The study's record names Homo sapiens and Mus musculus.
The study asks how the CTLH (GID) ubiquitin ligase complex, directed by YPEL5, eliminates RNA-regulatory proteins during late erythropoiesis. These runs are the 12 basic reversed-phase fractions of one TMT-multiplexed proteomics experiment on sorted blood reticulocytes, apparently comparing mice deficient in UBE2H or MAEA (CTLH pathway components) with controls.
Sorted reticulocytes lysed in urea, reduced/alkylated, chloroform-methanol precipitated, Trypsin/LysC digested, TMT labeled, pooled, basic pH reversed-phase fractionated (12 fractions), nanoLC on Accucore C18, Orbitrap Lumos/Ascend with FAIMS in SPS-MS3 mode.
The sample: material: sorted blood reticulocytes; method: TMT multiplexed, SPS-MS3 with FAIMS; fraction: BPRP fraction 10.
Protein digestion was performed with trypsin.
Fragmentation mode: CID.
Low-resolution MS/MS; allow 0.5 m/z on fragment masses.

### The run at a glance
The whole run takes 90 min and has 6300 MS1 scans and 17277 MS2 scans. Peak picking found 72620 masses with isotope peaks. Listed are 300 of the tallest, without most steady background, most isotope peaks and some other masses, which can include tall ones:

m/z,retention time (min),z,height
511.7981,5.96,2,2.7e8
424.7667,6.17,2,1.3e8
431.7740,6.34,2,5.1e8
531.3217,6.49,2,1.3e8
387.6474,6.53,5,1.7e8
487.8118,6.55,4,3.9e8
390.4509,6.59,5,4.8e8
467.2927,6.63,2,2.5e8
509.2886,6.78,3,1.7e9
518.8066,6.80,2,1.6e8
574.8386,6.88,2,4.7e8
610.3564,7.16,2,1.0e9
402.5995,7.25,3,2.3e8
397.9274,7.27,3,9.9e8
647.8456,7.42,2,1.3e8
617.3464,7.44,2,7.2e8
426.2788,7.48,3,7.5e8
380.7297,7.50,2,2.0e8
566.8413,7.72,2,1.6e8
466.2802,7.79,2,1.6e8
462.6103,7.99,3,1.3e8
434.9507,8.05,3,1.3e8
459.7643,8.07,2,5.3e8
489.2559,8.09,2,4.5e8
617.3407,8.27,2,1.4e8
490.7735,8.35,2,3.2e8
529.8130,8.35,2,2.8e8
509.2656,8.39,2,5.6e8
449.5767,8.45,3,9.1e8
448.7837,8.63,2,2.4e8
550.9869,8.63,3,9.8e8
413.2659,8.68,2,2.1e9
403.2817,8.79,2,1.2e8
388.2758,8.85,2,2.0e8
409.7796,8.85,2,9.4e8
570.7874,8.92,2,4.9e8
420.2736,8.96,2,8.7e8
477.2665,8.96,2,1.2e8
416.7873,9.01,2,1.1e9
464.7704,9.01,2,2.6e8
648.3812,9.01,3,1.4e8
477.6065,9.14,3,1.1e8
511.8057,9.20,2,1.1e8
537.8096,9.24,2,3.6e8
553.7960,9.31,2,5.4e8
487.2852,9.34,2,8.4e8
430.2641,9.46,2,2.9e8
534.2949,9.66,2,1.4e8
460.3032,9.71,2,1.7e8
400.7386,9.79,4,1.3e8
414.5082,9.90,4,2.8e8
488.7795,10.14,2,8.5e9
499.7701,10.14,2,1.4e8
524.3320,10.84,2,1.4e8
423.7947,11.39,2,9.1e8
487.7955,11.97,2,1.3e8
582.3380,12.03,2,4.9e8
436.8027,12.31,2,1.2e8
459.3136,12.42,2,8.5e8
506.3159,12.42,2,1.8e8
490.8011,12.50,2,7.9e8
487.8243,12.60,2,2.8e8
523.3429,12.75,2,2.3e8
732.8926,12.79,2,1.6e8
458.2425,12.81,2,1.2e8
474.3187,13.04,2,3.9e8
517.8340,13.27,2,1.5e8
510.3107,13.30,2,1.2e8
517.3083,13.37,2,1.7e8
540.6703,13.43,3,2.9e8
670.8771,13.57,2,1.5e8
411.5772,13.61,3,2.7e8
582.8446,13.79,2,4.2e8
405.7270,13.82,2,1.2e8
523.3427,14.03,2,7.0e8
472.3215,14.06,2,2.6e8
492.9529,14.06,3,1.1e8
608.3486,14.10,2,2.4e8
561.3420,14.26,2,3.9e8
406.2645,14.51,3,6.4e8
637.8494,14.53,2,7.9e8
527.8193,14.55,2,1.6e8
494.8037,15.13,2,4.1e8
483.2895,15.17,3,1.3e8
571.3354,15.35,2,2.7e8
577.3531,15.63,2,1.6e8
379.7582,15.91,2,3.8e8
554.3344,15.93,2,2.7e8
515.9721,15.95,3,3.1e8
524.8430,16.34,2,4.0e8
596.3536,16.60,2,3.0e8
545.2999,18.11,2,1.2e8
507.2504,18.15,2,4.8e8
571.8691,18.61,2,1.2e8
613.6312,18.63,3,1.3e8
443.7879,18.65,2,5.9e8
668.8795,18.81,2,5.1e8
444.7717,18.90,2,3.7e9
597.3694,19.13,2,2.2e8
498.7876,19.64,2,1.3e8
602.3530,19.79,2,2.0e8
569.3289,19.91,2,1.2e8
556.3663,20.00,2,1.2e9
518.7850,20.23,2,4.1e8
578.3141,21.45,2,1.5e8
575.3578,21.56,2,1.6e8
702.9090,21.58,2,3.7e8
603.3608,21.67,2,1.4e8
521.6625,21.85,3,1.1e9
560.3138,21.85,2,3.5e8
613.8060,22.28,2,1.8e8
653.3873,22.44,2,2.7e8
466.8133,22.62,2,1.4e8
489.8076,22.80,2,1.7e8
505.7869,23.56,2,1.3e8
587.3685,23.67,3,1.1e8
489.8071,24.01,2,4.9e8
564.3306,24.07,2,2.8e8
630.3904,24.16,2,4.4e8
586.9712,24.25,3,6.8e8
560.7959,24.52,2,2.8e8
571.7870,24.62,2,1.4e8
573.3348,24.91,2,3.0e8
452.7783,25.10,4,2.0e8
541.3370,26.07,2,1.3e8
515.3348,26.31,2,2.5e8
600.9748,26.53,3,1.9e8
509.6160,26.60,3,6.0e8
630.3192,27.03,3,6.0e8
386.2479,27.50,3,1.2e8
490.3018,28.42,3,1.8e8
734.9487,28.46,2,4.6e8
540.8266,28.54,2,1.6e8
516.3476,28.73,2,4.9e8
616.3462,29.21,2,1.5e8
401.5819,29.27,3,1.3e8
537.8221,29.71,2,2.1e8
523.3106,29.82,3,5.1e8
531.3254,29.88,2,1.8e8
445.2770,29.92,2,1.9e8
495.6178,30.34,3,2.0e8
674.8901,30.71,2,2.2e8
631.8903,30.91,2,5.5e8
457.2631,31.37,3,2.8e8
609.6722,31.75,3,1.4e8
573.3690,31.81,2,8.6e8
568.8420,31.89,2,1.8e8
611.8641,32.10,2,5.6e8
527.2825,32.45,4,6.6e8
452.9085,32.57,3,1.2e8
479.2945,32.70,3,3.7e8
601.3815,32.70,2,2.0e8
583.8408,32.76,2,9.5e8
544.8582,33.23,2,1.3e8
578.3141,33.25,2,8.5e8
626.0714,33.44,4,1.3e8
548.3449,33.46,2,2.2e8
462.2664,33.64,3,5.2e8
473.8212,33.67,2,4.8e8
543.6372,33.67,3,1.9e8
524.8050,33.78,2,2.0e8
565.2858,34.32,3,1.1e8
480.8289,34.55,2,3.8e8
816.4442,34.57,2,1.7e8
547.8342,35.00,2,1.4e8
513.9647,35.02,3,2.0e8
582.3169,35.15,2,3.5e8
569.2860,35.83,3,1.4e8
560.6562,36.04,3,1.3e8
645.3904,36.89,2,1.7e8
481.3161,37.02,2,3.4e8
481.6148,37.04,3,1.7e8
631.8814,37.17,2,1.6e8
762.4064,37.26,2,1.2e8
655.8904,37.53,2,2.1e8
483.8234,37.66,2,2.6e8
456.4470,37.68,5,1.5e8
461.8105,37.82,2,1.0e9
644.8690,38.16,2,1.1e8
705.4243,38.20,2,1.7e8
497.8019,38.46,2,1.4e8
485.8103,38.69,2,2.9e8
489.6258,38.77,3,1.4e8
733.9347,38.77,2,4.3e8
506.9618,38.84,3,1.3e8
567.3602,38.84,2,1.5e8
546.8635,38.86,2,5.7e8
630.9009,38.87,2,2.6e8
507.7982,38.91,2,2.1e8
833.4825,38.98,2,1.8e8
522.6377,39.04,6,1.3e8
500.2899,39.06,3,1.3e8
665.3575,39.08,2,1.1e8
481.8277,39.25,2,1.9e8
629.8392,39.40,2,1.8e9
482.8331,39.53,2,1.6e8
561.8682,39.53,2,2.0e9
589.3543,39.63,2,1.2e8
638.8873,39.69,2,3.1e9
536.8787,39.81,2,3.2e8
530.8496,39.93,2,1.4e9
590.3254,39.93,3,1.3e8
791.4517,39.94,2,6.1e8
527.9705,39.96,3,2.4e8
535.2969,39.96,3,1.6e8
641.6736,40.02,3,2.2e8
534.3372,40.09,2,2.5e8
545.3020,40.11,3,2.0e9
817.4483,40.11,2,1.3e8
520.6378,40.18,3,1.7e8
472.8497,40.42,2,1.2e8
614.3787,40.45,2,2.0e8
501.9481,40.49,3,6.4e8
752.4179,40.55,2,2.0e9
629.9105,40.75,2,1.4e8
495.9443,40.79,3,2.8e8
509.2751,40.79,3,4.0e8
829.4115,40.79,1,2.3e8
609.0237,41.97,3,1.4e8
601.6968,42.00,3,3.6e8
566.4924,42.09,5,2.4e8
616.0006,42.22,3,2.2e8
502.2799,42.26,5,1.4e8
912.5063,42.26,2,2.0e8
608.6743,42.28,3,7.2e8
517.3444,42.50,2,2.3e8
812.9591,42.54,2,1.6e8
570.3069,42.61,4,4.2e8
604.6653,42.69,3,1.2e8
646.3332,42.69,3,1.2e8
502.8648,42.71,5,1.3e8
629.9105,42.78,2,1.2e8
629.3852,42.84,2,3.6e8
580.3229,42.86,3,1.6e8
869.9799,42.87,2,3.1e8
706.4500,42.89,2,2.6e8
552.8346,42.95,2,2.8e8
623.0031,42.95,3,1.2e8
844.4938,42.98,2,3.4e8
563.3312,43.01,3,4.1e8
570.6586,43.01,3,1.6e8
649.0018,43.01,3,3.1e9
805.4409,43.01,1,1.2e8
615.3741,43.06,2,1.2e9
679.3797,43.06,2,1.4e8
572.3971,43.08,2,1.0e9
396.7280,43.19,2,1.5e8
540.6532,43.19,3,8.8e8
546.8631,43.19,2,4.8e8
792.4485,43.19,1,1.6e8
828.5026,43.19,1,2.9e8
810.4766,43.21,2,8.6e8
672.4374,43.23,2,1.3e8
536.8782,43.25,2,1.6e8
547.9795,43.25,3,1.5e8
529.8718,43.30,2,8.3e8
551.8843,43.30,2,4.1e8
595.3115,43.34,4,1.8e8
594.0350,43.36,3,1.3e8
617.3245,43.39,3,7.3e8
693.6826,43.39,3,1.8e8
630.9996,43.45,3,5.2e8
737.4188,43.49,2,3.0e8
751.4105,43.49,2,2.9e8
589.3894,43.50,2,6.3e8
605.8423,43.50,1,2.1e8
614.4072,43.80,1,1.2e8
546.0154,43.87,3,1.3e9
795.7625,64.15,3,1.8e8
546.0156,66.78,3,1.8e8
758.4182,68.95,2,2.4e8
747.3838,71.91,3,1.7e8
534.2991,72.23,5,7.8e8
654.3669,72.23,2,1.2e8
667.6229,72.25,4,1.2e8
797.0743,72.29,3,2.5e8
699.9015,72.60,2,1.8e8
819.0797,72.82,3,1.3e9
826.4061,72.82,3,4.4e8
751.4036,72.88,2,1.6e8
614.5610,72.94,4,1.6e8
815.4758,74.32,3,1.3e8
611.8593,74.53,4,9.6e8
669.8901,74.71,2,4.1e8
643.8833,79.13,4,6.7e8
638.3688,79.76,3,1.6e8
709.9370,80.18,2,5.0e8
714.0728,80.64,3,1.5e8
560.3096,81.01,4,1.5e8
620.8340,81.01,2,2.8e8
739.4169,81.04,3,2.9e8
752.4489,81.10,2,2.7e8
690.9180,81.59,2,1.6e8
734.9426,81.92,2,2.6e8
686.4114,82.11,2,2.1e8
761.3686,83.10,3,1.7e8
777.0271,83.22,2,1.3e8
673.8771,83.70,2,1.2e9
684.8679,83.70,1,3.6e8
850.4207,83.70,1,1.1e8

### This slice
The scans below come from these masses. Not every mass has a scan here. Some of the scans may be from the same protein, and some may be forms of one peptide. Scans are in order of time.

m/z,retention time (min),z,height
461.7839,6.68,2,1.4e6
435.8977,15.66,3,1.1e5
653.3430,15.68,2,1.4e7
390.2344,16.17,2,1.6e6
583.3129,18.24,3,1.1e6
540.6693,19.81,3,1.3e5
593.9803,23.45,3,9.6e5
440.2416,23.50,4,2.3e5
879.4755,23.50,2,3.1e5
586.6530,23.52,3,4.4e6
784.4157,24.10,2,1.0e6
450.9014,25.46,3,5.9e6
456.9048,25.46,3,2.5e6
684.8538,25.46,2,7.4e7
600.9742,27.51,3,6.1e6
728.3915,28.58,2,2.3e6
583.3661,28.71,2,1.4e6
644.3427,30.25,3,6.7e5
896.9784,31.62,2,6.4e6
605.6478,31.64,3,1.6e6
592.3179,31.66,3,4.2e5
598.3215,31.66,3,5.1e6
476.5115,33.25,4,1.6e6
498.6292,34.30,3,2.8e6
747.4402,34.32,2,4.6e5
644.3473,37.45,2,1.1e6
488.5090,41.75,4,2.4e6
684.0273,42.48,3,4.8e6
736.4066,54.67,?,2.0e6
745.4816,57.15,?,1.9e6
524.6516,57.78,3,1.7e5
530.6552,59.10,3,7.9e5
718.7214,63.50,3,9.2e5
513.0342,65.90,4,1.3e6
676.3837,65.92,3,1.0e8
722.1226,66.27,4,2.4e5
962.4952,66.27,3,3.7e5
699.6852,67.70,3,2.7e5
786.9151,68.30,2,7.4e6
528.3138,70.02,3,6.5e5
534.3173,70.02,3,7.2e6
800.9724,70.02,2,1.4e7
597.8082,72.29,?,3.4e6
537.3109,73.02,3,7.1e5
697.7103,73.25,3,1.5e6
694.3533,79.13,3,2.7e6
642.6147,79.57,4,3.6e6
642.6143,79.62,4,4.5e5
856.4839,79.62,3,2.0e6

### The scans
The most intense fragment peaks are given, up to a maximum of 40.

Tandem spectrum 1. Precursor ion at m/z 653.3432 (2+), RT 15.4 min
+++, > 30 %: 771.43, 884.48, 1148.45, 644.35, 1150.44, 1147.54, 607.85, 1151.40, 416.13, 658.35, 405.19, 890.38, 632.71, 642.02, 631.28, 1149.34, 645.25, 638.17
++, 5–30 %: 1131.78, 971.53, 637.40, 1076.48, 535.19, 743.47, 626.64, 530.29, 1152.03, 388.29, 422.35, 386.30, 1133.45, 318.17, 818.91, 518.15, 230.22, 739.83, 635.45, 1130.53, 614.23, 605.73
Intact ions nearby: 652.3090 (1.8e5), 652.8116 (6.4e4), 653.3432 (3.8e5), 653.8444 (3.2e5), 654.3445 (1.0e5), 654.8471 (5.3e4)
Candidate peptides: {"[+229.1629]-GENQILSC[+57.0215]R": "secure, 99%"}
Fragment assignments:
- 318.17: y(2)-NH3
- 388.29: a(2)
- 405.19: y(3)-NH3
- 416.13: b(2)
- 422.35: y(3)
- 518.15: y(4)-NH3
- 530.29: b(3)
- 535.19: y(4)
- 644.35: parent-H2O++
- 658.35: b(4)
- 771.43: b(5)
- 884.48: b(6)
- 890.38: y(7)
- 971.53: b(7)

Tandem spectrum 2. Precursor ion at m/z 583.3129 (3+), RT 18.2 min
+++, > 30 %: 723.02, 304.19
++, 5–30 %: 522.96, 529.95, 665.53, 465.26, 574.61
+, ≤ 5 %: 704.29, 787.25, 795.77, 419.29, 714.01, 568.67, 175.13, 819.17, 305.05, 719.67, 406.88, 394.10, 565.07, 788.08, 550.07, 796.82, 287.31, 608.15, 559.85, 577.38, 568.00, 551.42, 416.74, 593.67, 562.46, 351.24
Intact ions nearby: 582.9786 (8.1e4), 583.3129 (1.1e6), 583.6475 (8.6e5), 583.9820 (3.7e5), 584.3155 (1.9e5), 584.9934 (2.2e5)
Candidate peptides: {"[+229.1629]-K[+229.1629]NLDDGIDDER": "secure, 99%"}
Fragment assignments:
- 175.13: y(1)
- 304.19: y(2)
- 419.29: y(3)
- 465.26: b(4)++
- 522.96: b(5)++
- 665.53: b(8)++
- 704.29: y(6)
- 714.01: b(9)-H2O++
- 723.02: b(9)++

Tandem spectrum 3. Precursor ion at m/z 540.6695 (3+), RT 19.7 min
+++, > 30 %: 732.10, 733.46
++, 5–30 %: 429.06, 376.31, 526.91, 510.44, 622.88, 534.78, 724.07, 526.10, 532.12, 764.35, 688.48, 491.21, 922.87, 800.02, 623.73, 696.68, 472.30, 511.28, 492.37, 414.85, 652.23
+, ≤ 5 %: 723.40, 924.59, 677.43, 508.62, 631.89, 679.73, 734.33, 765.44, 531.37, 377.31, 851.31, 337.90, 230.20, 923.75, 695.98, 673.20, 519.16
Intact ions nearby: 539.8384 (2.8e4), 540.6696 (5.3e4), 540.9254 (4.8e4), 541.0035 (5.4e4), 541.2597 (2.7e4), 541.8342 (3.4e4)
Candidate peptides: not identified

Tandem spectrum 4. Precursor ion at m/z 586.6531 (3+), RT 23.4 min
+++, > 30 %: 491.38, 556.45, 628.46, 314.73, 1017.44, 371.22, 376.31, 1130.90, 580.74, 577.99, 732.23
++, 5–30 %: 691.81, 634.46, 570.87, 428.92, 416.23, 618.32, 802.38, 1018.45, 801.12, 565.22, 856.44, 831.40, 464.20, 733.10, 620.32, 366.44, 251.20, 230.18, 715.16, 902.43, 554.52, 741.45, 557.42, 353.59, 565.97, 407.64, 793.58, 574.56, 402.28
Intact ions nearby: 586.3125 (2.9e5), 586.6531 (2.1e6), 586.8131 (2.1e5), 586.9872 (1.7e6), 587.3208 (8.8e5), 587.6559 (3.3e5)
Candidate peptides: {"[+229.1629]-VSSDNVADLHDK[+229.1629]": "secure, 99%"}
Fragment assignments:
- 314.73: y(3)++
- 371.22: y(4)++
- 376.31: y(1)
- 416.23: b(2) or b(6)++
- 428.92: y(5)++
- 464.20: y(6)++
- 491.38: y(2)
- 570.87: y(8)++
- 580.74: parent-H2O+++
- 618.32: b(4)
- 628.46: y(9)++ or y(3)
- 634.46: b(10)++
- 691.81: b(11)++
- 715.16: y(11)++
- 732.23: b(5)
- 733.10: b(5) isotope
- 741.45: y(4)
- 831.40: b(6)
- 856.44: y(5)
- 902.43: b(7)
- 1017.44: b(8)
- 1018.45: b(8) isotope

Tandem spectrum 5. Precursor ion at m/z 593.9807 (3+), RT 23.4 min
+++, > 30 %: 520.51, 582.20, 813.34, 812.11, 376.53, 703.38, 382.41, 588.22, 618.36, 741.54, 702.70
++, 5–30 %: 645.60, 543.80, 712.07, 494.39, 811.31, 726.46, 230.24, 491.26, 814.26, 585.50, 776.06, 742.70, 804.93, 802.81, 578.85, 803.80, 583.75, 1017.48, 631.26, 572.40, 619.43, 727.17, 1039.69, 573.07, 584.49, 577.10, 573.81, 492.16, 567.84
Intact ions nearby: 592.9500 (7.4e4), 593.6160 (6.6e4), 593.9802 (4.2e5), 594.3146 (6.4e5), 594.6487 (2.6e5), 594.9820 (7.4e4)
Candidate peptides: {"[+229.1629]-VSSDNVADLHDK[+229.1629] plus a sodium ion in place of a proton (+21.982 Da), site not determined": "uncertain, 40%"}
Fragment assignments:
- 376.53: y(1)
- 491.26: y(2)
- 492.16: y(2) isotope
- 520.51: b(8)++
- 567.84: b(9)-H2O++
- 573.07: y(8)-H2O++
- 577.10: b(9)++
- 582.20: y(8)++
- 588.22: parent-H2O+++
- 618.36: b(4)
- 619.43: b(4) isotope
- 645.60: b(10)++
- 702.70: b(11)++
- 726.46: y(11)++
- 741.54: y(4)
- 742.70: y(4) isotope
- 1039.69: b(8)

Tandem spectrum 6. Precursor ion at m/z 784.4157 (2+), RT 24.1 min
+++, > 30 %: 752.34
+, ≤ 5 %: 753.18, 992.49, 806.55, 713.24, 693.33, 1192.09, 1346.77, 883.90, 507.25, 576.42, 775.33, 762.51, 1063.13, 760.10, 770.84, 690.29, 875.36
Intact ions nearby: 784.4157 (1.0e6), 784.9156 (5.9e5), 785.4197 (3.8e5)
Candidate peptides: {"[+229.1629]-M[+15.9949]QAGEIGEMK[+229.1629]": "probable, 90%"}
Fragment assignments:
- 507.25: y(2)
- 693.33: y(4)
- 875.36: b(6)

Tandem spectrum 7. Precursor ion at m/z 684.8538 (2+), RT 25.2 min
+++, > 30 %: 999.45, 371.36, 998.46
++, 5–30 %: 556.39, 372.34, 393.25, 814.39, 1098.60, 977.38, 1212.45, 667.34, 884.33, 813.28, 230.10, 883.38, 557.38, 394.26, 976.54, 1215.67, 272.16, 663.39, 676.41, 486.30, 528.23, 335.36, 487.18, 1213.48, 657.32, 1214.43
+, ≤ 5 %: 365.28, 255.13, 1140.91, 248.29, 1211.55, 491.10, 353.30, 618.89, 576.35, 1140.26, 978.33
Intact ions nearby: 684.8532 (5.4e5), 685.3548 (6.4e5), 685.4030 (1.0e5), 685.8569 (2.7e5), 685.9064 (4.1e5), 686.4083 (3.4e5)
Candidate peptides: {"[+229.1629]-YYPTEDVPR": "secure, 98%"}
Fragment assignments:
- 255.13: y(2)-NH3
- 272.16: y(2)
- 353.30: y(3)-H2O
- 365.28: a(1)
- 371.36: y(3)
- 393.25: b(1)
- 486.30: y(4)
- 528.23: a(2)
- 556.39: b(2)
- 557.38: b(2) isotope
- 813.28: y(7)
- 883.38: b(5)
- 976.54: y(8)
- 998.46: b(6)

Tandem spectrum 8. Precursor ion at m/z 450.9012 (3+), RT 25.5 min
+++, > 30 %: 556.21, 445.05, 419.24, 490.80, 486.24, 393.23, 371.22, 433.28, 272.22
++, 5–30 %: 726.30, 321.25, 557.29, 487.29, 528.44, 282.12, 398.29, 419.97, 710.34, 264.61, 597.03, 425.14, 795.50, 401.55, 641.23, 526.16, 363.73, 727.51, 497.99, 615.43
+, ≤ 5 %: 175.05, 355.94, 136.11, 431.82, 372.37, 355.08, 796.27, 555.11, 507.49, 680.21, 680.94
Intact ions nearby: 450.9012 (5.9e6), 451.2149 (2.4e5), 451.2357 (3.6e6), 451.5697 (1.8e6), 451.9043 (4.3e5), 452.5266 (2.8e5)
Compared with scan 7, the neutral mass is about 18.01 Da lighter. The peaks in common include that scan's b(1), b(2), y(2), y(3) and y(4). Moved by the same mass: that scan's y(7) to 795.50.
Candidate peptides: {"[+229.1629]-YYPT[-18.0106]EDVPR": "favoured, 80%", "[+229.1629]-YYPTE[-18.0106]DVPR": "outside chance, 10%"}
The peaks do not settle the modification site.
Fragment assignments, taking the likeliest candidate:
- 136.11: imm Y
- 175.05: y(1)
- 272.22: y(2)
- 371.22: y(3)
- 372.37: y(3) isotope
- 393.23: b(1)
- 398.29: y(7)++
- 433.28: b(5)++
- 445.05: parent-H2O+++
- 486.24: y(4)
- 487.29: y(4) isotope
- 490.80: b(6)++
- 528.44: a(2)
- 556.21: b(2)
- 557.29: b(2) isotope
- 615.43: y(5)
- 795.50: y(7)

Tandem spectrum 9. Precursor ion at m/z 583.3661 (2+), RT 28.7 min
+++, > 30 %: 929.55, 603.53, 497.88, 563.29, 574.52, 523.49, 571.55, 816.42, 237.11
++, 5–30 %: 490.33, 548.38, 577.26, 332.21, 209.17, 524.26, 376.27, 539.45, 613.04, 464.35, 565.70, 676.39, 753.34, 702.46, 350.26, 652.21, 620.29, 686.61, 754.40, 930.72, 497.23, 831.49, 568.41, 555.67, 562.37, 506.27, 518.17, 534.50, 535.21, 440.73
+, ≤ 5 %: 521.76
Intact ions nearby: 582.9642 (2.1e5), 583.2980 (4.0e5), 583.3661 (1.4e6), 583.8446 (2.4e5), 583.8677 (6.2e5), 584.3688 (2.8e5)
Candidate peptides: {"HVLNVLNK[+229.1629]": "secure, 99%"}
Fragment assignments:
- 209.17: a(2)
- 237.11: b(2)
- 332.21: b(3)-H2O
- 350.26: b(3)
- 376.27: y(1)
- 464.35: b(4)
- 490.33: y(2)
- 563.29: b(5)
- 574.52: parent-H2O++
- 603.53: y(3)
- 676.39: b(6)
- 702.46: y(4)
- 816.42: y(5)
- 929.55: y(6)
- 930.72: y(6) isotope

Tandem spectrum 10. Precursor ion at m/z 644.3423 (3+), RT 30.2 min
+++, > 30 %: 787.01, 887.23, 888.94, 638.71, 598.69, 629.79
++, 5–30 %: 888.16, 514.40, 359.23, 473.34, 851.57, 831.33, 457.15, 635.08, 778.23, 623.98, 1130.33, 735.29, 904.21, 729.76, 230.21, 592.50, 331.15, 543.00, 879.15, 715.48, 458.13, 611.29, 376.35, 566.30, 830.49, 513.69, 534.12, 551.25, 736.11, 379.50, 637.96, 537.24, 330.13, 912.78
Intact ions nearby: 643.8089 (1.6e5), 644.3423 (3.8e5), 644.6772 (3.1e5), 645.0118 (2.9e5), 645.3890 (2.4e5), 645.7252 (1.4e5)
Candidate peptides: {"[+229.1629]-EPSSTVNTEVYPK[+229.1629], carrying a sodium ion in place of a proton (+21.982 Da) at an undetermined site": "probable, 90%"}
Fragment assignments:
- 331.15: a(1)
- 359.23: b(1) or y(1)-NH3
- 376.35: y(1)
- 473.34: y(2)
- 514.40: b(8)-H2O++
- 551.25: y(7)++
- 598.69: b(9)++
- 638.71: parent-H2O+++
- 735.29: y(4)
- 736.11: y(4) isotope
- 778.23: b(12)++ or y(12)-H2O++
- 787.01: y(12)++
- 830.49: b(6)

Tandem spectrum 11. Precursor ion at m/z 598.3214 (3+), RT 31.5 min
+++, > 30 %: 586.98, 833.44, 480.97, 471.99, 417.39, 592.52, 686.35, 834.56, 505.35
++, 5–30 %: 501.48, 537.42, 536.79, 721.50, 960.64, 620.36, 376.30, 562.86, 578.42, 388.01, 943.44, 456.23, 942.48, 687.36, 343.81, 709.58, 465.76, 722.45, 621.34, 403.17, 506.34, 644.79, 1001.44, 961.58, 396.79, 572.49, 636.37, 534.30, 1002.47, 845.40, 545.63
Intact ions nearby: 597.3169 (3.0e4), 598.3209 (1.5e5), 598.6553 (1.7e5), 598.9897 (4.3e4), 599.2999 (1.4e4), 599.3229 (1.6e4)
Candidate peptides: {"[+229.1629]-DVQNFPAATDEK[+229.1629]": "secure, 99%"}
Fragment assignments:
- 343.81: b(4)++
- 376.30: y(1)
- 396.79: y(5)++
- 417.39: b(5)++
- 465.76: b(6)++
- 480.97: y(7)++
- 501.48: b(7)++
- 505.35: y(2)
- 506.34: y(2) isotope
- 536.79: b(8)++
- 572.49: b(3)
- 578.42: b(9)-H2O++
- 592.52: parent-H2O+++
- 620.36: y(3)
- 621.34: y(3) isotope
- 644.79: b(10)++
- 686.35: b(4)
- 687.36: b(4) isotope
- 709.58: b(11)++
- 721.50: y(4)
- 722.45: y(4) isotope
- 833.44: b(5)
- 834.56: b(5) isotope
- 845.40: y(6)-H2O
- 960.64: y(7)
- 961.58: y(7) isotope
- 1001.44: b(7)
- 1002.47: b(7) isotope

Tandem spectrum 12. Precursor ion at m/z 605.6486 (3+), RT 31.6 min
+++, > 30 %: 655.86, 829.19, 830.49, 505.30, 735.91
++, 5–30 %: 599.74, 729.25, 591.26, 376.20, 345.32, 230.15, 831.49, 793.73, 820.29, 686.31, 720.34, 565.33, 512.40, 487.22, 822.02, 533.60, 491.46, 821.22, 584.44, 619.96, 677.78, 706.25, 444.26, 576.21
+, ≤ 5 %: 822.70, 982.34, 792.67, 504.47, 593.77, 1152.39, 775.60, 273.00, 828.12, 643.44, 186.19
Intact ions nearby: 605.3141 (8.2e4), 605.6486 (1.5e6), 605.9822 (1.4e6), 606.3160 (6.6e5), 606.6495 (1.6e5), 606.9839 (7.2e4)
Candidate peptides: not identified

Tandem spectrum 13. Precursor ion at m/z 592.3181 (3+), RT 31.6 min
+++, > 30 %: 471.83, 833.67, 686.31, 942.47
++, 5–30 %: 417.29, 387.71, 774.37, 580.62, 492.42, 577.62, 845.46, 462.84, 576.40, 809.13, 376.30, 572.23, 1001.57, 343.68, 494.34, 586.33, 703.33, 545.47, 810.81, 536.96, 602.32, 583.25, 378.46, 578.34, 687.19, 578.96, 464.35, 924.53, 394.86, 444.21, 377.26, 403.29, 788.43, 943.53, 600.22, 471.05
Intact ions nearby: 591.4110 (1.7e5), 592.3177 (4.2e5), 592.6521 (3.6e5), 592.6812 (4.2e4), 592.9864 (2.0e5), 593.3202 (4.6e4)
Compared with scan 11, this peptide measures about 18.01 Da lighter. Shared peaks include scan 11's b(3), b(4), b(5)++, b(7), b(8)++ and y(1). Moved by the same mass, divided by the ion's charge: scan 11's y(4) to 703.33, y(5)++ to 387.71, y(7) to 942.47, y(7)++ to 471.83.
Candidate peptides: {"[+229.1629]-DVQNFPAAT[-18.0106]DEK[+229.1629]": "uncertain, 50%", "[+229.1629]-DVQNFPAATD[-18.0106]EK[+229.1629]": "outside chance, 25%", "[+229.1629]-DVQNFPAATDE[-18.0106]K[+229.1629]": "outside chance, 15%"}
The peaks do not settle the modification site.
Fragment assignments, taking the likeliest candidate:
- 376.30: y(1)
- 387.71: y(5)++
- 417.29: b(5)++
- 444.21: b(2)
- 462.84: y(7)-H2O++
- 471.83: y(7)++
- 492.42: b(7)-H2O++
- 536.96: b(8)++
- 545.47: y(8)++
- 572.23: b(3)
- 578.34: b(9)++
- 586.33: parent-H2O+++
- 602.32: y(9)++ or y(3)-H2O
- 686.31: b(4)
- 687.19: b(4) isotope
- 703.33: y(4)
- 774.37: y(5)
- 845.46: y(6)
- 924.53: y(7)-H2O
- 942.47: y(7)
- 943.53: y(7) isotope
- 1001.57: b(7)

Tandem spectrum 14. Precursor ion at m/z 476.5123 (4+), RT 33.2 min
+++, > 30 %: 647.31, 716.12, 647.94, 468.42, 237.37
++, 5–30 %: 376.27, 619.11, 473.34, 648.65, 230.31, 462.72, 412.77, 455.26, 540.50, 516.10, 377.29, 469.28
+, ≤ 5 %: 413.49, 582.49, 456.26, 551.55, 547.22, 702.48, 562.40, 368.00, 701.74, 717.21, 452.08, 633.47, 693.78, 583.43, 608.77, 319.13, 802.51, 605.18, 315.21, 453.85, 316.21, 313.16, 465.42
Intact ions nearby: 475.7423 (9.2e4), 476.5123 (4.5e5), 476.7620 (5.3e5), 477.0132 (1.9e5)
Candidate peptides: unidentified

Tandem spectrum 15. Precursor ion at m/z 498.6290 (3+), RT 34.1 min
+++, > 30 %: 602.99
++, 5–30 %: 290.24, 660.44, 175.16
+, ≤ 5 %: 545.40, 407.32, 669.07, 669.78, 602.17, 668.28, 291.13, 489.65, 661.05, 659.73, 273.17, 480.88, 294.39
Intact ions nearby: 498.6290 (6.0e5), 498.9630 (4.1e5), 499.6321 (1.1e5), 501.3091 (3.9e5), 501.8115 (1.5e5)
Candidate peptides: {"[+229.1629]-K[+229.1629]IIFEDDR": "secure, 99%"}
Fragment assignments:
- 175.16: y(1)
- 290.24: y(2)
- 407.32: b(3)++
- 545.40: b(5)++
- 602.99: b(6)++
- 660.44: b(7)++

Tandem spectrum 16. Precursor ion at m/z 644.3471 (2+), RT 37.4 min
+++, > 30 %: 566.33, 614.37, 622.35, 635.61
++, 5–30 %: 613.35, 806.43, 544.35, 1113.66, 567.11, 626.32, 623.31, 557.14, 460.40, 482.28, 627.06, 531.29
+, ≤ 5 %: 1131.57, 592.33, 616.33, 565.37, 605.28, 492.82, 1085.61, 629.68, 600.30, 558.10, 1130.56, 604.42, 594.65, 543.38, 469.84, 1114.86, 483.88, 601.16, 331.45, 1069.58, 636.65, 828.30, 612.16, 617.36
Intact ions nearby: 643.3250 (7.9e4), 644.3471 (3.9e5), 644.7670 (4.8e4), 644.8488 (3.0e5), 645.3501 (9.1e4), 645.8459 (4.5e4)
Candidate peptides: {"[+229.1629]-TEALTQAFR + a sodium ion in place of a proton (+21.982 Da) (site open)": "probable, 90%"}
Fragment assignments:
- 482.28: b(2)
- 604.42: y(5)-H2O
- 605.28: y(5)-NH3
- 622.35: y(5)
- 623.31: y(5) isotope
- 635.61: parent-H2O++
- 806.43: y(7)
- 1085.61: a(8)
- 1113.66: b(8)
- 1114.86: b(8) isotope

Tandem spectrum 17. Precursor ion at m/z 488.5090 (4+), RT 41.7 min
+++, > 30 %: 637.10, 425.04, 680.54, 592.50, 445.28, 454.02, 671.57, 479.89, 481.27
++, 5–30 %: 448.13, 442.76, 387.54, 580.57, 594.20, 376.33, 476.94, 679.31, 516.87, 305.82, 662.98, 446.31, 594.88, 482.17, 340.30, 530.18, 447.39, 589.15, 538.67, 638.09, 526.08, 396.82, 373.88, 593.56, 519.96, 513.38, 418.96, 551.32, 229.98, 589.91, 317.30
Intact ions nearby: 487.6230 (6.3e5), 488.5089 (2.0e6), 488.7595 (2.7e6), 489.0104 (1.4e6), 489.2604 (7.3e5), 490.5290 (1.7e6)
Candidate peptides: no peptide assigned

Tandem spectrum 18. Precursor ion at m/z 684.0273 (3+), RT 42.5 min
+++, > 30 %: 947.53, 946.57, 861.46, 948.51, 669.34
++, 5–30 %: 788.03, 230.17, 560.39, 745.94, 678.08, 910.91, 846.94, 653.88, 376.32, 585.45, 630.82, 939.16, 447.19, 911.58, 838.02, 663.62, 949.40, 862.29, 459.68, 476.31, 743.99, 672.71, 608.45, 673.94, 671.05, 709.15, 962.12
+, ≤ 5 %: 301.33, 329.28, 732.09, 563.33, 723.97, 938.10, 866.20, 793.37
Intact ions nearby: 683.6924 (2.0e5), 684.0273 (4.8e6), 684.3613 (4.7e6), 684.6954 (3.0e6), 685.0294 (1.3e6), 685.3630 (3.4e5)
Candidate peptides: {"[+229.1629]-VFSANSTAAC[+57.0215]TELAK[+229.1629] + a sodium ion in place of a proton (+21.982 Da) (site open)": "probable, 90%"}
Fragment assignments:
- 301.33: a(1)
- 329.28: b(1)
- 376.32: y(1)
- 447.19: y(2)
- 476.31: b(2)
- 560.39: y(3)
- 563.33: b(3)
- 608.45: y(9)++
- 678.08: parent-H2O+++
- 709.15: y(11)++
- 745.94: b(12)++
- 788.03: y(13)++
- 793.37: b(13)-H2O++
- 838.02: b(14)++
- 861.46: y(14)++

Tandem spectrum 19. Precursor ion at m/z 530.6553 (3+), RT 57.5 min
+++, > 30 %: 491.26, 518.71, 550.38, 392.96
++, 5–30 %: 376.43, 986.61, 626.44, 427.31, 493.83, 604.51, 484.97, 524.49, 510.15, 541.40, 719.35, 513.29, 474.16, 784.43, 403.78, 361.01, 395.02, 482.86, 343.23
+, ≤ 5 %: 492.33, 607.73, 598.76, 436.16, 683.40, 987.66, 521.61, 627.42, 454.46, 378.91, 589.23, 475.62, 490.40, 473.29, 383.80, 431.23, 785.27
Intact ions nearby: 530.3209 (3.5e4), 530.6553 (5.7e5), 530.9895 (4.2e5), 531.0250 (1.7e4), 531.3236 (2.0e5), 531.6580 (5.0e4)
Candidate peptides: {"[+229.1629]-IVAIGTSDLDK[+229.1629]": "secure, 99%"}
Fragment assignments:
- 343.23: b(1)
- 376.43: y(1)
- 383.80: b(6)-H2O++
- 392.96: b(6)++
- 403.78: y(5)++
- 427.31: b(7)-H2O++
- 436.16: b(7)++
- 454.46: y(6)++
- 473.29: y(2)-H2O
- 482.86: y(7)++
- 484.97: b(8)-H2O++
- 491.26: y(2)
- 492.33: y(2) isotope
- 493.83: b(8)++
- 513.29: b(3)
- 541.40: b(9)-H2O++
- 550.38: b(9)++
- 604.51: y(3)
- 607.73: b(10)++
- 626.44: b(4)
- 627.42: b(4) isotope
- 683.40: b(5)
- 719.35: y(4)
- 784.43: b(6)
- 785.27: b(6) isotope
- 986.61: b(8)
- 987.66: b(8) isotope

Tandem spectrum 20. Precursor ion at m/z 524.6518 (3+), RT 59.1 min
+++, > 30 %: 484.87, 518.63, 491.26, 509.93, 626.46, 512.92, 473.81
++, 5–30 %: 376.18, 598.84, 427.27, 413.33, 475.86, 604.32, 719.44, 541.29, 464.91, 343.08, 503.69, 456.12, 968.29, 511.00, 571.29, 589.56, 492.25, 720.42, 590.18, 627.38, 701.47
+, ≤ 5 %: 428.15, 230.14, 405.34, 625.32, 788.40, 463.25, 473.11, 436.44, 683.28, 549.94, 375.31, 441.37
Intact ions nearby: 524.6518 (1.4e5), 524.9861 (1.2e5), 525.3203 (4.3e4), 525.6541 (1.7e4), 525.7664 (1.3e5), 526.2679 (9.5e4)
Candidate peptides: {"[+229.1629]-IVAIGT[-18.0106]SDLDK[+229.1629]": "uncertain, 50%", "[+229.1629]-IVAIGTS[-18.0106]DLDK[+229.1629]": "outside chance, 35%"}
The peaks do not settle the modification site.
Fragment assignments, taking the likeliest candidate:
- 343.08: b(1)
- 376.18: y(1)
- 427.27: b(7)++
- 464.91: y(7)-H2O++
- 473.81: y(7)++
- 475.86: b(8)-H2O++
- 484.87: b(8)++
- 491.26: y(2)
- 492.25: y(2) isotope
- 518.63: parent-H2O+++
- 541.29: b(9)++
- 598.84: b(10)++
- 604.32: y(3)
- 626.46: b(4)
- 627.38: b(4) isotope
- 683.28: b(5)
- 701.47: y(4)-H2O
- 719.44: y(4)
- 720.42: y(4) isotope
- 788.40: y(5)-H2O
- 968.29: b(8)

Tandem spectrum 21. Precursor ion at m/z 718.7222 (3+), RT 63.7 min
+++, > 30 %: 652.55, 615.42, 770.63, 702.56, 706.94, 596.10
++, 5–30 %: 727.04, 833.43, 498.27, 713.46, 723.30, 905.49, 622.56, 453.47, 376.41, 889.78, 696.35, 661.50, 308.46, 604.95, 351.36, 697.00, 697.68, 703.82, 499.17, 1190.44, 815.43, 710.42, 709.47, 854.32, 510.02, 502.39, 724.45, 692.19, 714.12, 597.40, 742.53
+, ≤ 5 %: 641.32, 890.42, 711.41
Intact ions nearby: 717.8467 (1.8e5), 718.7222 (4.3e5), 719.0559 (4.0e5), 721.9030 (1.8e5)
Candidate peptides: {"[+229.1629]-EAIQAYSESLMSPAAK[+229.1629]": "probable, 90%"}
Fragment assignments:
- 308.46: y(4)++
- 376.41: y(1)
- 453.47: b(6)++
- 596.10: b(9)-H2O++
- 597.40: y(4)-H2O
- 604.95: b(9)++
- 615.42: y(4)
- 652.55: b(10)-H2O++
- 661.50: b(10)++
- 702.56: y(5)
- 706.94: y(11)++
- 727.04: b(11)++
- 770.63: b(12)++
- 815.43: y(6)-H2O
- 833.43: y(6)
- 889.78: y(15)-H2O++ or b(15)++
- 905.49: b(6)

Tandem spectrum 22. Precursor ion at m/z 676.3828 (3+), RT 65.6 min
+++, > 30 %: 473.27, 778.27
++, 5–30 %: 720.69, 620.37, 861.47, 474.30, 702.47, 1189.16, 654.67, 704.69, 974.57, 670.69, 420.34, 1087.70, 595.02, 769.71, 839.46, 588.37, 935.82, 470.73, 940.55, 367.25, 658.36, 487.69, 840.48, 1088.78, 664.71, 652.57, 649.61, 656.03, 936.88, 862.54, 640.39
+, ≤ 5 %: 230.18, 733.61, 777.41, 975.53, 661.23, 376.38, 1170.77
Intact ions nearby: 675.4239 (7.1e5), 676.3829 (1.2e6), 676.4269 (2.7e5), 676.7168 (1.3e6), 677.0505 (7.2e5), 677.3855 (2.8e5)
Candidate peptides: {"[+229.1629]-QFDIQLLTHNDPK[+229.1629]": "secure, 99%"}
Fragment assignments:
- 367.25: b(4)++
- 376.38: y(1)
- 420.34: y(5)++
- 470.73: y(6)++
- 473.27: y(2)
- 474.30: y(2) isotope
- 487.69: b(6)++
- 588.37: y(3)
- 595.02: b(8)++
- 620.37: b(3)
- 654.67: b(9)-H2O++
- 670.69: parent-H2O+++
- 702.47: y(4)
- 704.69: y(10)++
- 720.69: b(10)++
- 733.61: b(4)
- 778.27: b(11)++
- 839.46: y(5)
- 840.48: y(5) isotope
- 861.47: b(5)
- 862.54: b(5) isotope
- 940.55: y(6)
- 974.57: b(6)
- 975.53: b(6) isotope
- 1087.70: b(7)
- 1088.78: b(7) isotope
- 1170.77: b(8)-H2O

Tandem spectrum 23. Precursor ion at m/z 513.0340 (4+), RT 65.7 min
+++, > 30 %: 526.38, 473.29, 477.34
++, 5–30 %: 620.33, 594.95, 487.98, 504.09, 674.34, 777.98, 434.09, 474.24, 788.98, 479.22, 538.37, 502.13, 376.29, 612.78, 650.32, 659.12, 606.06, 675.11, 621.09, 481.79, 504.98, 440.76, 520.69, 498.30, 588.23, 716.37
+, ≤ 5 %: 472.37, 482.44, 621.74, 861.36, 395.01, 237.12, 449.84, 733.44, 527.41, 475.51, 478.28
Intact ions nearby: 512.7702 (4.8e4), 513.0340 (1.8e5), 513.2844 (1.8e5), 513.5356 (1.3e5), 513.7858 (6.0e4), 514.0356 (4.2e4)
Candidate peptides: unassigned

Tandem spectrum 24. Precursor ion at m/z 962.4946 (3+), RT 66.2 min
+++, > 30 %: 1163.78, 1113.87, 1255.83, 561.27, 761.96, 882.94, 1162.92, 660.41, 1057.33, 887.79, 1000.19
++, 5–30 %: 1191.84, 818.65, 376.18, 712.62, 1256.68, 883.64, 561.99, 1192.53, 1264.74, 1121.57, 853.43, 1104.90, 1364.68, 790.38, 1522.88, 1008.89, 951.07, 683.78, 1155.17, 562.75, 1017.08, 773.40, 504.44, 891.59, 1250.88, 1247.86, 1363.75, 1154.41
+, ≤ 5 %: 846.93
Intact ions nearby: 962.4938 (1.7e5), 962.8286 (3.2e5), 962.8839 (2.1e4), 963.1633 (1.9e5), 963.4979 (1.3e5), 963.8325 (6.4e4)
Candidate peptides: {"[+229.1629]-NHQEDPSEEAGVLEYANLVGQK[+229.1629]": "secure, 99%"}
Fragment assignments:
- 376.18: y(1)
- 504.44: y(2)
- 561.27: y(3)
- 660.41: y(4)
- 683.78: b(10)++
- 712.62: b(11)++
- 761.96: b(12)++
- 773.40: y(5)
- 818.65: b(13)++
- 853.43: b(5)
- 882.94: b(14)++
- 887.79: y(6)
- 1000.19: b(16)++
- 1017.08: y(17)++
- 1057.33: b(17)++
- 1104.90: b(18)-H2O++ or b(18)-NH3++
- 1113.87: b(18)++
- 1121.57: y(8)
- 1162.92: b(19)++
- 1191.84: b(20)++
- 1250.88: y(9)
- 1255.83: b(21)++
- 1363.75: y(10)
- 1522.88: b(12)

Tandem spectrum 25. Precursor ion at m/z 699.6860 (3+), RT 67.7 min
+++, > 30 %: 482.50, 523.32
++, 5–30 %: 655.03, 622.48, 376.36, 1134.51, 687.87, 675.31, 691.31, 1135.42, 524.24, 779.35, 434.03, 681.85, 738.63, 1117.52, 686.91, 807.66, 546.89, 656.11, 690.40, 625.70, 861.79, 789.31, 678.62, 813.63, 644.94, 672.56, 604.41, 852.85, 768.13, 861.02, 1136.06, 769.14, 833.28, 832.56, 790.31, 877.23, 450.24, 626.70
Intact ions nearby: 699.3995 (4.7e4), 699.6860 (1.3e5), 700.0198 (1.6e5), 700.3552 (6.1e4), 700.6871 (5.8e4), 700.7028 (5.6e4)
Candidate peptides: {"FEGVELNTDEPPM[+15.9949]VFK[+229.1629]": "secure, 98%"}
Fragment assignments:
- 376.36: y(1)
- 434.03: y(5)++
- 482.50: y(6)++
- 523.32: y(2)
- 524.24: y(2) isotope
- 546.89: y(7)++
- 622.48: y(3)
- 655.03: y(9)++
- 675.31: b(6)
- 738.63: b(13)++
- 789.31: b(7)
- 1134.51: b(10)
- 1135.42: b(10) isotope

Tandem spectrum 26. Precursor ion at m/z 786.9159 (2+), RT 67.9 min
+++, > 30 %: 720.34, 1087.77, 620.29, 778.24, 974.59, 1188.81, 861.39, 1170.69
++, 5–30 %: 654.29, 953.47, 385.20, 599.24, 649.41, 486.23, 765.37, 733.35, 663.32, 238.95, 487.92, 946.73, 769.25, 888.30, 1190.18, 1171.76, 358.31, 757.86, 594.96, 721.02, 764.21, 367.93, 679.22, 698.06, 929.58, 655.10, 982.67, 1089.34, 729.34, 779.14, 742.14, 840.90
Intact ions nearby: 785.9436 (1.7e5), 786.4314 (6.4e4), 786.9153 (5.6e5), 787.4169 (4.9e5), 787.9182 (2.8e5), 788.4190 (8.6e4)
Against scan 22, the neutral mass is about 454.31 Da lighter. The peaks in common include scan 22's b(3), b(4), b(5), b(6), b(7) and b(10)++. Moved by the same mass: scan 22's y(5) to 385.20 (y(3) here), y(6) to 486.23 (y(4) here).
Candidate peptides: {"[+229.1629]-QFDIQLLTHND": "secure, 99%"}
Fragment assignments:
- 358.31: b(1)
- 385.20: y(3)
- 486.23: y(4)
- 599.24: y(5)
- 620.29: b(3)
- 663.32: b(9)++
- 720.34: b(10)++
- 733.35: b(4)
- 778.24: parent-H2O++
- 861.39: b(5)
- 953.47: y(8)
- 974.59: b(6)
- 1087.77: b(7)
- 1170.69: b(8)-H2O
- 1188.81: b(8)

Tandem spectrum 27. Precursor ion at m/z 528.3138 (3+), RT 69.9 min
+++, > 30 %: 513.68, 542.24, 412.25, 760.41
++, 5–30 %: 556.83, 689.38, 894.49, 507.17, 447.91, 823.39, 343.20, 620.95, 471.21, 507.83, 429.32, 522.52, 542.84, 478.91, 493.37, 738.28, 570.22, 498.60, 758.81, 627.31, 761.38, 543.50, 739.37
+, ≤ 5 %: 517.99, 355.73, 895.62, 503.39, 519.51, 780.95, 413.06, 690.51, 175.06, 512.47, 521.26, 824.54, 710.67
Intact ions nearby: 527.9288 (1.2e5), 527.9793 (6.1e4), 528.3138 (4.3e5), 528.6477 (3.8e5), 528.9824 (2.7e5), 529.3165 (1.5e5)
Candidate peptides: {"[+229.1629]-AQLFALT[-18.0106]GVQPAR": "probable, 90%"}
Fragment assignments:
- 175.06: y(1)
- 343.20: y(3)
- 355.73: y(7)++
- 412.25: y(8)++
- 429.32: b(2)
- 447.91: y(9)++
- 471.21: y(4)
- 478.91: b(7)++
- 507.17: b(8)++
- 521.26: y(10)++
- 522.52: parent-H2O+++
- 542.24: b(3)
- 556.83: b(9)++
- 570.22: y(5)
- 620.95: b(10)++
- 627.31: y(6)
- 689.38: b(4)
- 690.51: b(4) isotope
- 760.41: b(5)
- 761.38: b(5) isotope
- 823.39: y(8)
- 824.54: y(8) isotope
- 894.49: y(9)
- 895.62: y(9) isotope

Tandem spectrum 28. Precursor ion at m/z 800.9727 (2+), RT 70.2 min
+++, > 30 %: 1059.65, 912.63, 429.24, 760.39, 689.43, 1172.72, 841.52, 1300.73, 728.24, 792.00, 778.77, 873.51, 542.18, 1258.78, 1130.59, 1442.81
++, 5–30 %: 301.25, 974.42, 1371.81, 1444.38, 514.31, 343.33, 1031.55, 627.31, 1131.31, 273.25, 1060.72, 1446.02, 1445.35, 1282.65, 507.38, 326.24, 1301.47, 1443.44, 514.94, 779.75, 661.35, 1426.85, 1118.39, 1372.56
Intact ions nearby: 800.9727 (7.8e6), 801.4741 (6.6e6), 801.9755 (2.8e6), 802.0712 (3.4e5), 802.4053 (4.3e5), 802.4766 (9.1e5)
Compared with scan 27, this peptide measures about 18.01 Da heavier. The peaks in common include that scan's b(2), b(3), b(4), b(5), y(3) and y(6). Moved by the same mass: that scan's y(8) to 841.52, y(9) to 912.63.
Candidate peptides: {"[+229.1629]-AQLFALTGVQPAR": "secure, 99%"}
Fragment assignments:
- 273.25: a(1)
- 301.25: b(1)
- 326.24: y(3)-NH3
- 343.33: y(3)
- 429.24: b(2)
- 514.31: a(3)
- 542.18: b(3)
- 627.31: y(6)
- 661.35: a(4)
- 689.43: b(4)
- 728.24: y(7)
- 760.39: b(5)
- 792.00: parent-H2O++
- 841.52: y(8)
- 873.51: b(6)
- 912.63: y(9)
- 974.42: b(7)
- 1031.55: b(8)
- 1059.65: y(10)
- 1060.72: y(10) isotope
- 1130.59: b(9)
- 1172.72: y(11)
- 1258.78: b(10)
- 1282.65: y(12)-H2O
- 1300.73: y(12)
- 1426.85: b(12)

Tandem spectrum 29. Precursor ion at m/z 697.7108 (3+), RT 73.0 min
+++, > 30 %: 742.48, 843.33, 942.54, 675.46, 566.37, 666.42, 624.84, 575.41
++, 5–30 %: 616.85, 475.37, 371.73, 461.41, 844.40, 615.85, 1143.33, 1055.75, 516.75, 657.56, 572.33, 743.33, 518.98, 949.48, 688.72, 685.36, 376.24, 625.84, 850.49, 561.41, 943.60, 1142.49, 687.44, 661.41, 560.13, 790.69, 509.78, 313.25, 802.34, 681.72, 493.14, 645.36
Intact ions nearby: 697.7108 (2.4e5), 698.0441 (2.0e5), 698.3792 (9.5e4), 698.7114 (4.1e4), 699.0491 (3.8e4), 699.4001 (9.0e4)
Candidate peptides: {"FDDDK[+229.1629]VSIVTPEDILR": "secure, 99%"}
Fragment assignments:
- 371.73: y(6)++
- 475.37: b(6)++ or b(4)-H2O
- 493.14: b(4)
- 518.98: b(7)++
- 566.37: b(8)-H2O++ or y(13)-H2O+++
- 575.41: b(8)++
- 615.85: b(9)-H2O++
- 624.84: b(9)++
- 645.36: y(5)
- 666.42: b(10)-H2O++
- 675.46: b(10)++
- 742.48: y(6)
- 743.33: y(6) isotope
- 843.33: y(7)
- 844.40: y(7) isotope
- 850.49: b(5)
- 942.54: y(8)
- 943.60: y(8) isotope
- 949.48: b(6)
- 1055.75: y(9)
- 1142.49: y(10)

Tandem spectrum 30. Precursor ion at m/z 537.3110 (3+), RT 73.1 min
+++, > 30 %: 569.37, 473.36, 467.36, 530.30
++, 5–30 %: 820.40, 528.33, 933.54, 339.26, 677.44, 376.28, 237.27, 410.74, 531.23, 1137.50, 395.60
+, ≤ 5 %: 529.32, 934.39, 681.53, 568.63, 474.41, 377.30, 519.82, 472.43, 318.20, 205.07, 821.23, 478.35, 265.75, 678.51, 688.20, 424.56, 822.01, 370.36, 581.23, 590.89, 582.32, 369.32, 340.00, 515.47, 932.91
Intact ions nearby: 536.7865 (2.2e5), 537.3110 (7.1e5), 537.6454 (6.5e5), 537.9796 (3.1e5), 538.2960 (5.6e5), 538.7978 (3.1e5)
Candidate peptides: unassigned

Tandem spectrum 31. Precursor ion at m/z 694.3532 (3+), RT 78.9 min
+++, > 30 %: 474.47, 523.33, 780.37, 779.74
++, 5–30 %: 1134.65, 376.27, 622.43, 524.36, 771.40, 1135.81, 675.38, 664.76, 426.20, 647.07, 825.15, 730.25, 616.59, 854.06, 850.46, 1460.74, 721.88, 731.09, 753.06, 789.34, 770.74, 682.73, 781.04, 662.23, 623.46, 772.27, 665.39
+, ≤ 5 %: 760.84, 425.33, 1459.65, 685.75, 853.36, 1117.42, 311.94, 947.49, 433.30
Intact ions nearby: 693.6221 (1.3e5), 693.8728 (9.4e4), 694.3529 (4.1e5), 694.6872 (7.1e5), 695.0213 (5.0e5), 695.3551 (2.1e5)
Relative to scan 25, this peptide measures about 16.00 Da lighter. Shared peaks include that scan's b(6), b(7), b(10), y(1), y(2) and y(3). Shifted by that mass, divided by the ion's charge: scan 25's b(13)++ to 730.25, y(5)++ to 426.20, y(6)++ to 474.47, y(9)++ to 647.07.
Candidate peptides: {"FEGVELNTDEPPMVFK[+229.1629]": "secure, 99%"}
Fragment assignments:
- 311.94: y(3)++
- 376.27: y(1)
- 426.20: y(5)++
- 433.30: b(4)
- 474.47: y(6)++
- 523.33: y(2)
- 524.36: y(2) isotope
- 622.43: y(3)
- 623.46: y(3) isotope
- 647.07: y(9)++
- 664.76: b(12)++
- 675.38: b(6)
- 730.25: b(13)++
- 771.40: b(7)-H2O
- 779.74: b(14)++
- 789.34: b(7)
- 825.15: y(12)++
- 850.46: y(5)
- 853.36: b(15)++
- 947.49: y(6)
- 1117.42: b(10)-NH3
- 1134.65: b(10)
- 1135.81: b(10) isotope
- 1459.65: b(13)

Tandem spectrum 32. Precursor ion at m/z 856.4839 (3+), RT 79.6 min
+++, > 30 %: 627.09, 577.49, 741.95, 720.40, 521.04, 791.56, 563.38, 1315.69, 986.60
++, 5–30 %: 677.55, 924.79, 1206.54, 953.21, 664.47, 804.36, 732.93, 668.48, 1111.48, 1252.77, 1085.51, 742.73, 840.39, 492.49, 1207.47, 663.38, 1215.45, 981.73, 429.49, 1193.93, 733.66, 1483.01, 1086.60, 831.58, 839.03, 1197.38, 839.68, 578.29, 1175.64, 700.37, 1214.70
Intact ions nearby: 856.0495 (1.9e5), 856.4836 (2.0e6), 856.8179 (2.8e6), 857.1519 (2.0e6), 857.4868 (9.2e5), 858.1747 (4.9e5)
Candidate peptides: {"[+229.1629]-K[+229.1629]IGPEGLVTEVEHGGFLGNR": "secure, 99%"}
Fragment assignments:
- 429.49: y(8)++
- 492.49: b(5)++
- 521.04: b(6)++
- 577.49: b(7)++
- 627.09: b(8)++
- 663.38: y(6)
- 677.55: b(9)++
- 720.40: y(7)
- 732.93: b(10)-H2O++
- 741.95: b(10)++
- 791.56: b(11)++
- 840.39: y(8)-NH3
- 924.79: b(13)++
- 953.21: b(14)++
- 981.73: b(15)++
- 986.60: y(9)
- 1085.51: y(10)
- 1086.60: y(10) isotope
- 1111.48: b(17)++
- 1197.38: b(19)++
- 1214.70: y(11)
- 1252.77: b(8)
- 1315.69: y(12)
- 1483.01: b(10)

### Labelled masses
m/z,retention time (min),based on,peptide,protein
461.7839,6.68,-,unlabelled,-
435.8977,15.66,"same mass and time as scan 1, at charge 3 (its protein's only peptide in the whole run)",[+229.1629]-GENQILSC[+57.0215]R,Slc14a1 (rests on one peptide)
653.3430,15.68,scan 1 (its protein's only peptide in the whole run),[+229.1629]-GENQILSC[+57.0215]R,Slc14a1 (rests on one peptide)
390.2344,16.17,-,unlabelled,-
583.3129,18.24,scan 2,[+229.1629]-K[+229.1629]NLDDGIDDER,Pabpc1 (or a close relative)
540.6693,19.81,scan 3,unlabelled,-
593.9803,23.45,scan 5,[+229.1629]-VSSDNVADLHDK[+229.1629] + a sodium ion in place of a proton (+21.982 Da) (site open) (only a guess),"Psmb5, if the peptide is right"
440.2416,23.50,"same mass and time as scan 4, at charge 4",[+229.1629]-VSSDNVADLHDK[+229.1629],Psmb5
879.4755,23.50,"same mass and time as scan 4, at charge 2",[+229.1629]-VSSDNVADLHDK[+229.1629],Psmb5
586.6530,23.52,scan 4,[+229.1629]-VSSDNVADLHDK[+229.1629],Psmb5
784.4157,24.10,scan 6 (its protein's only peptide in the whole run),[+229.1629]-M[+15.9949]QAGEIGEMK[+229.1629],Ybx3 (rests on one peptide)
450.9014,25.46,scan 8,[+229.1629]-YYPT[-18.0106]EDVPR (site uncertain),Rpl6
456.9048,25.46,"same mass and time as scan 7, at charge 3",[+229.1629]-YYPTEDVPR,Rpl6
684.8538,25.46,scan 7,[+229.1629]-YYPTEDVPR,Rpl6
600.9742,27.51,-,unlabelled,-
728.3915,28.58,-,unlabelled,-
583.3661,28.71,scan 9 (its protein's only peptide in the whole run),HVLNVLNK[+229.1629],Gss (rests on one peptide)
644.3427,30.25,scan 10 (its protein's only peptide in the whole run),"[+229.1629]-EPSSTVNTEVYPK[+229.1629] and a sodium ion in place of a proton (+21.982 Da), position not fixed by the fragments",Snap29 (rests on one peptide)
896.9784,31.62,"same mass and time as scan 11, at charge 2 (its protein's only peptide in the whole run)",[+229.1629]-DVQNFPAATDEK[+229.1629],Diaph1 (rests on one peptide)
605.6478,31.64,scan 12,unlabelled,-
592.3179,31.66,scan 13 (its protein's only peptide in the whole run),[+229.1629]-DVQNFPAAT[-18.0106]DEK[+229.1629] (site uncertain),Diaph1 (rests on one peptide)
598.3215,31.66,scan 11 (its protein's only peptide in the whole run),[+229.1629]-DVQNFPAATDEK[+229.1629],Diaph1 (rests on one peptide)
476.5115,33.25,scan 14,unlabelled,-
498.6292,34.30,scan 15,[+229.1629]-K[+229.1629]IIFEDDR,Hint1
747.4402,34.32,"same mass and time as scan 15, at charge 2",[+229.1629]-K[+229.1629]IIFEDDR,Hint1
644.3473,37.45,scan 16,[+229.1629]-TEALTQAFR with a sodium ion in place of a proton (+21.982 Da) (unlocalised),Ruvbl2
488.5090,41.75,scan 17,unlabelled,-
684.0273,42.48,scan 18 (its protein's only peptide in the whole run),"[+229.1629]-VFSANSTAAC[+57.0215]TELAK[+229.1629], carrying a sodium ion in place of a proton (+21.982 Da) at an undetermined site",Prpsap1 (rests on one peptide)
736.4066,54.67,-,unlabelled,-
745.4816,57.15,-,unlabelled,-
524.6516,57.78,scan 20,[+229.1629]-IVAIGT[-18.0106]SDLDK[+229.1629] (site uncertain),Gclm
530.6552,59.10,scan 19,[+229.1629]-IVAIGTSDLDK[+229.1629],Gclm
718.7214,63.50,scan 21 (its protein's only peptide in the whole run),[+229.1629]-EAIQAYSESLMSPAAK[+229.1629],Scarb1 (rests on one peptide)
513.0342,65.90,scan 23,unlabelled,-
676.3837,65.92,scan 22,[+229.1629]-QFDIQLLTHNDPK[+229.1629],Gclm
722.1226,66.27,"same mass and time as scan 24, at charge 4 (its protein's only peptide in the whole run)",[+229.1629]-NHQEDPSEEAGVLEYANLVGQK[+229.1629],Ate1 (or a close relative) (rests on one peptide)
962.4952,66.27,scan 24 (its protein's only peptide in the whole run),[+229.1629]-NHQEDPSEEAGVLEYANLVGQK[+229.1629],Ate1 (or a close relative) (rests on one peptide)
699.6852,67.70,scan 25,FEGVELNTDEPPM[+15.9949]VFK[+229.1629],Usp14
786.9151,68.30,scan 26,[+229.1629]-QFDIQLLTHND,Gclm
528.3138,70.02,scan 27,[+229.1629]-AQLFALT[-18.0106]GVQPAR,Usp14
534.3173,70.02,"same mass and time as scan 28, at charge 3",[+229.1629]-AQLFALTGVQPAR,Usp14
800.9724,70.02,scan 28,[+229.1629]-AQLFALTGVQPAR,Usp14
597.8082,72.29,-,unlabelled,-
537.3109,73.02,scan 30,unlabelled,-
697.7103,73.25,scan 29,FDDDK[+229.1629]VSIVTPEDILR,Usp14
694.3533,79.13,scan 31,FEGVELNTDEPPMVFK[+229.1629],Usp14
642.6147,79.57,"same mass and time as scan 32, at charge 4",[+229.1629]-K[+229.1629]IGPEGLVTEVEHGGFLGNR,Pklr
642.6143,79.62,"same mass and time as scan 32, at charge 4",[+229.1629]-K[+229.1629]IGPEGLVTEVEHGGFLGNR,Pklr
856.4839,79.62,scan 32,[+229.1629]-K[+229.1629]IGPEGLVTEVEHGGFLGNR,Pklr

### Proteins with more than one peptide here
- Scans 19, 20, 22 and 26: 3 peptides of Glutamate--cysteine ligase regulatory subunit (Gclm, O09172). These scans cover residues 159-169 and 206-218 of its 274 residues.
- Scans 25, 27, 28, 29 and 31: 3 peptides of Ubiquitin carboxyl-terminal hydrolase 14 (Usp14, Q9JMA1). These scans cover residues 15-43 and 449-464 of its 493 residues.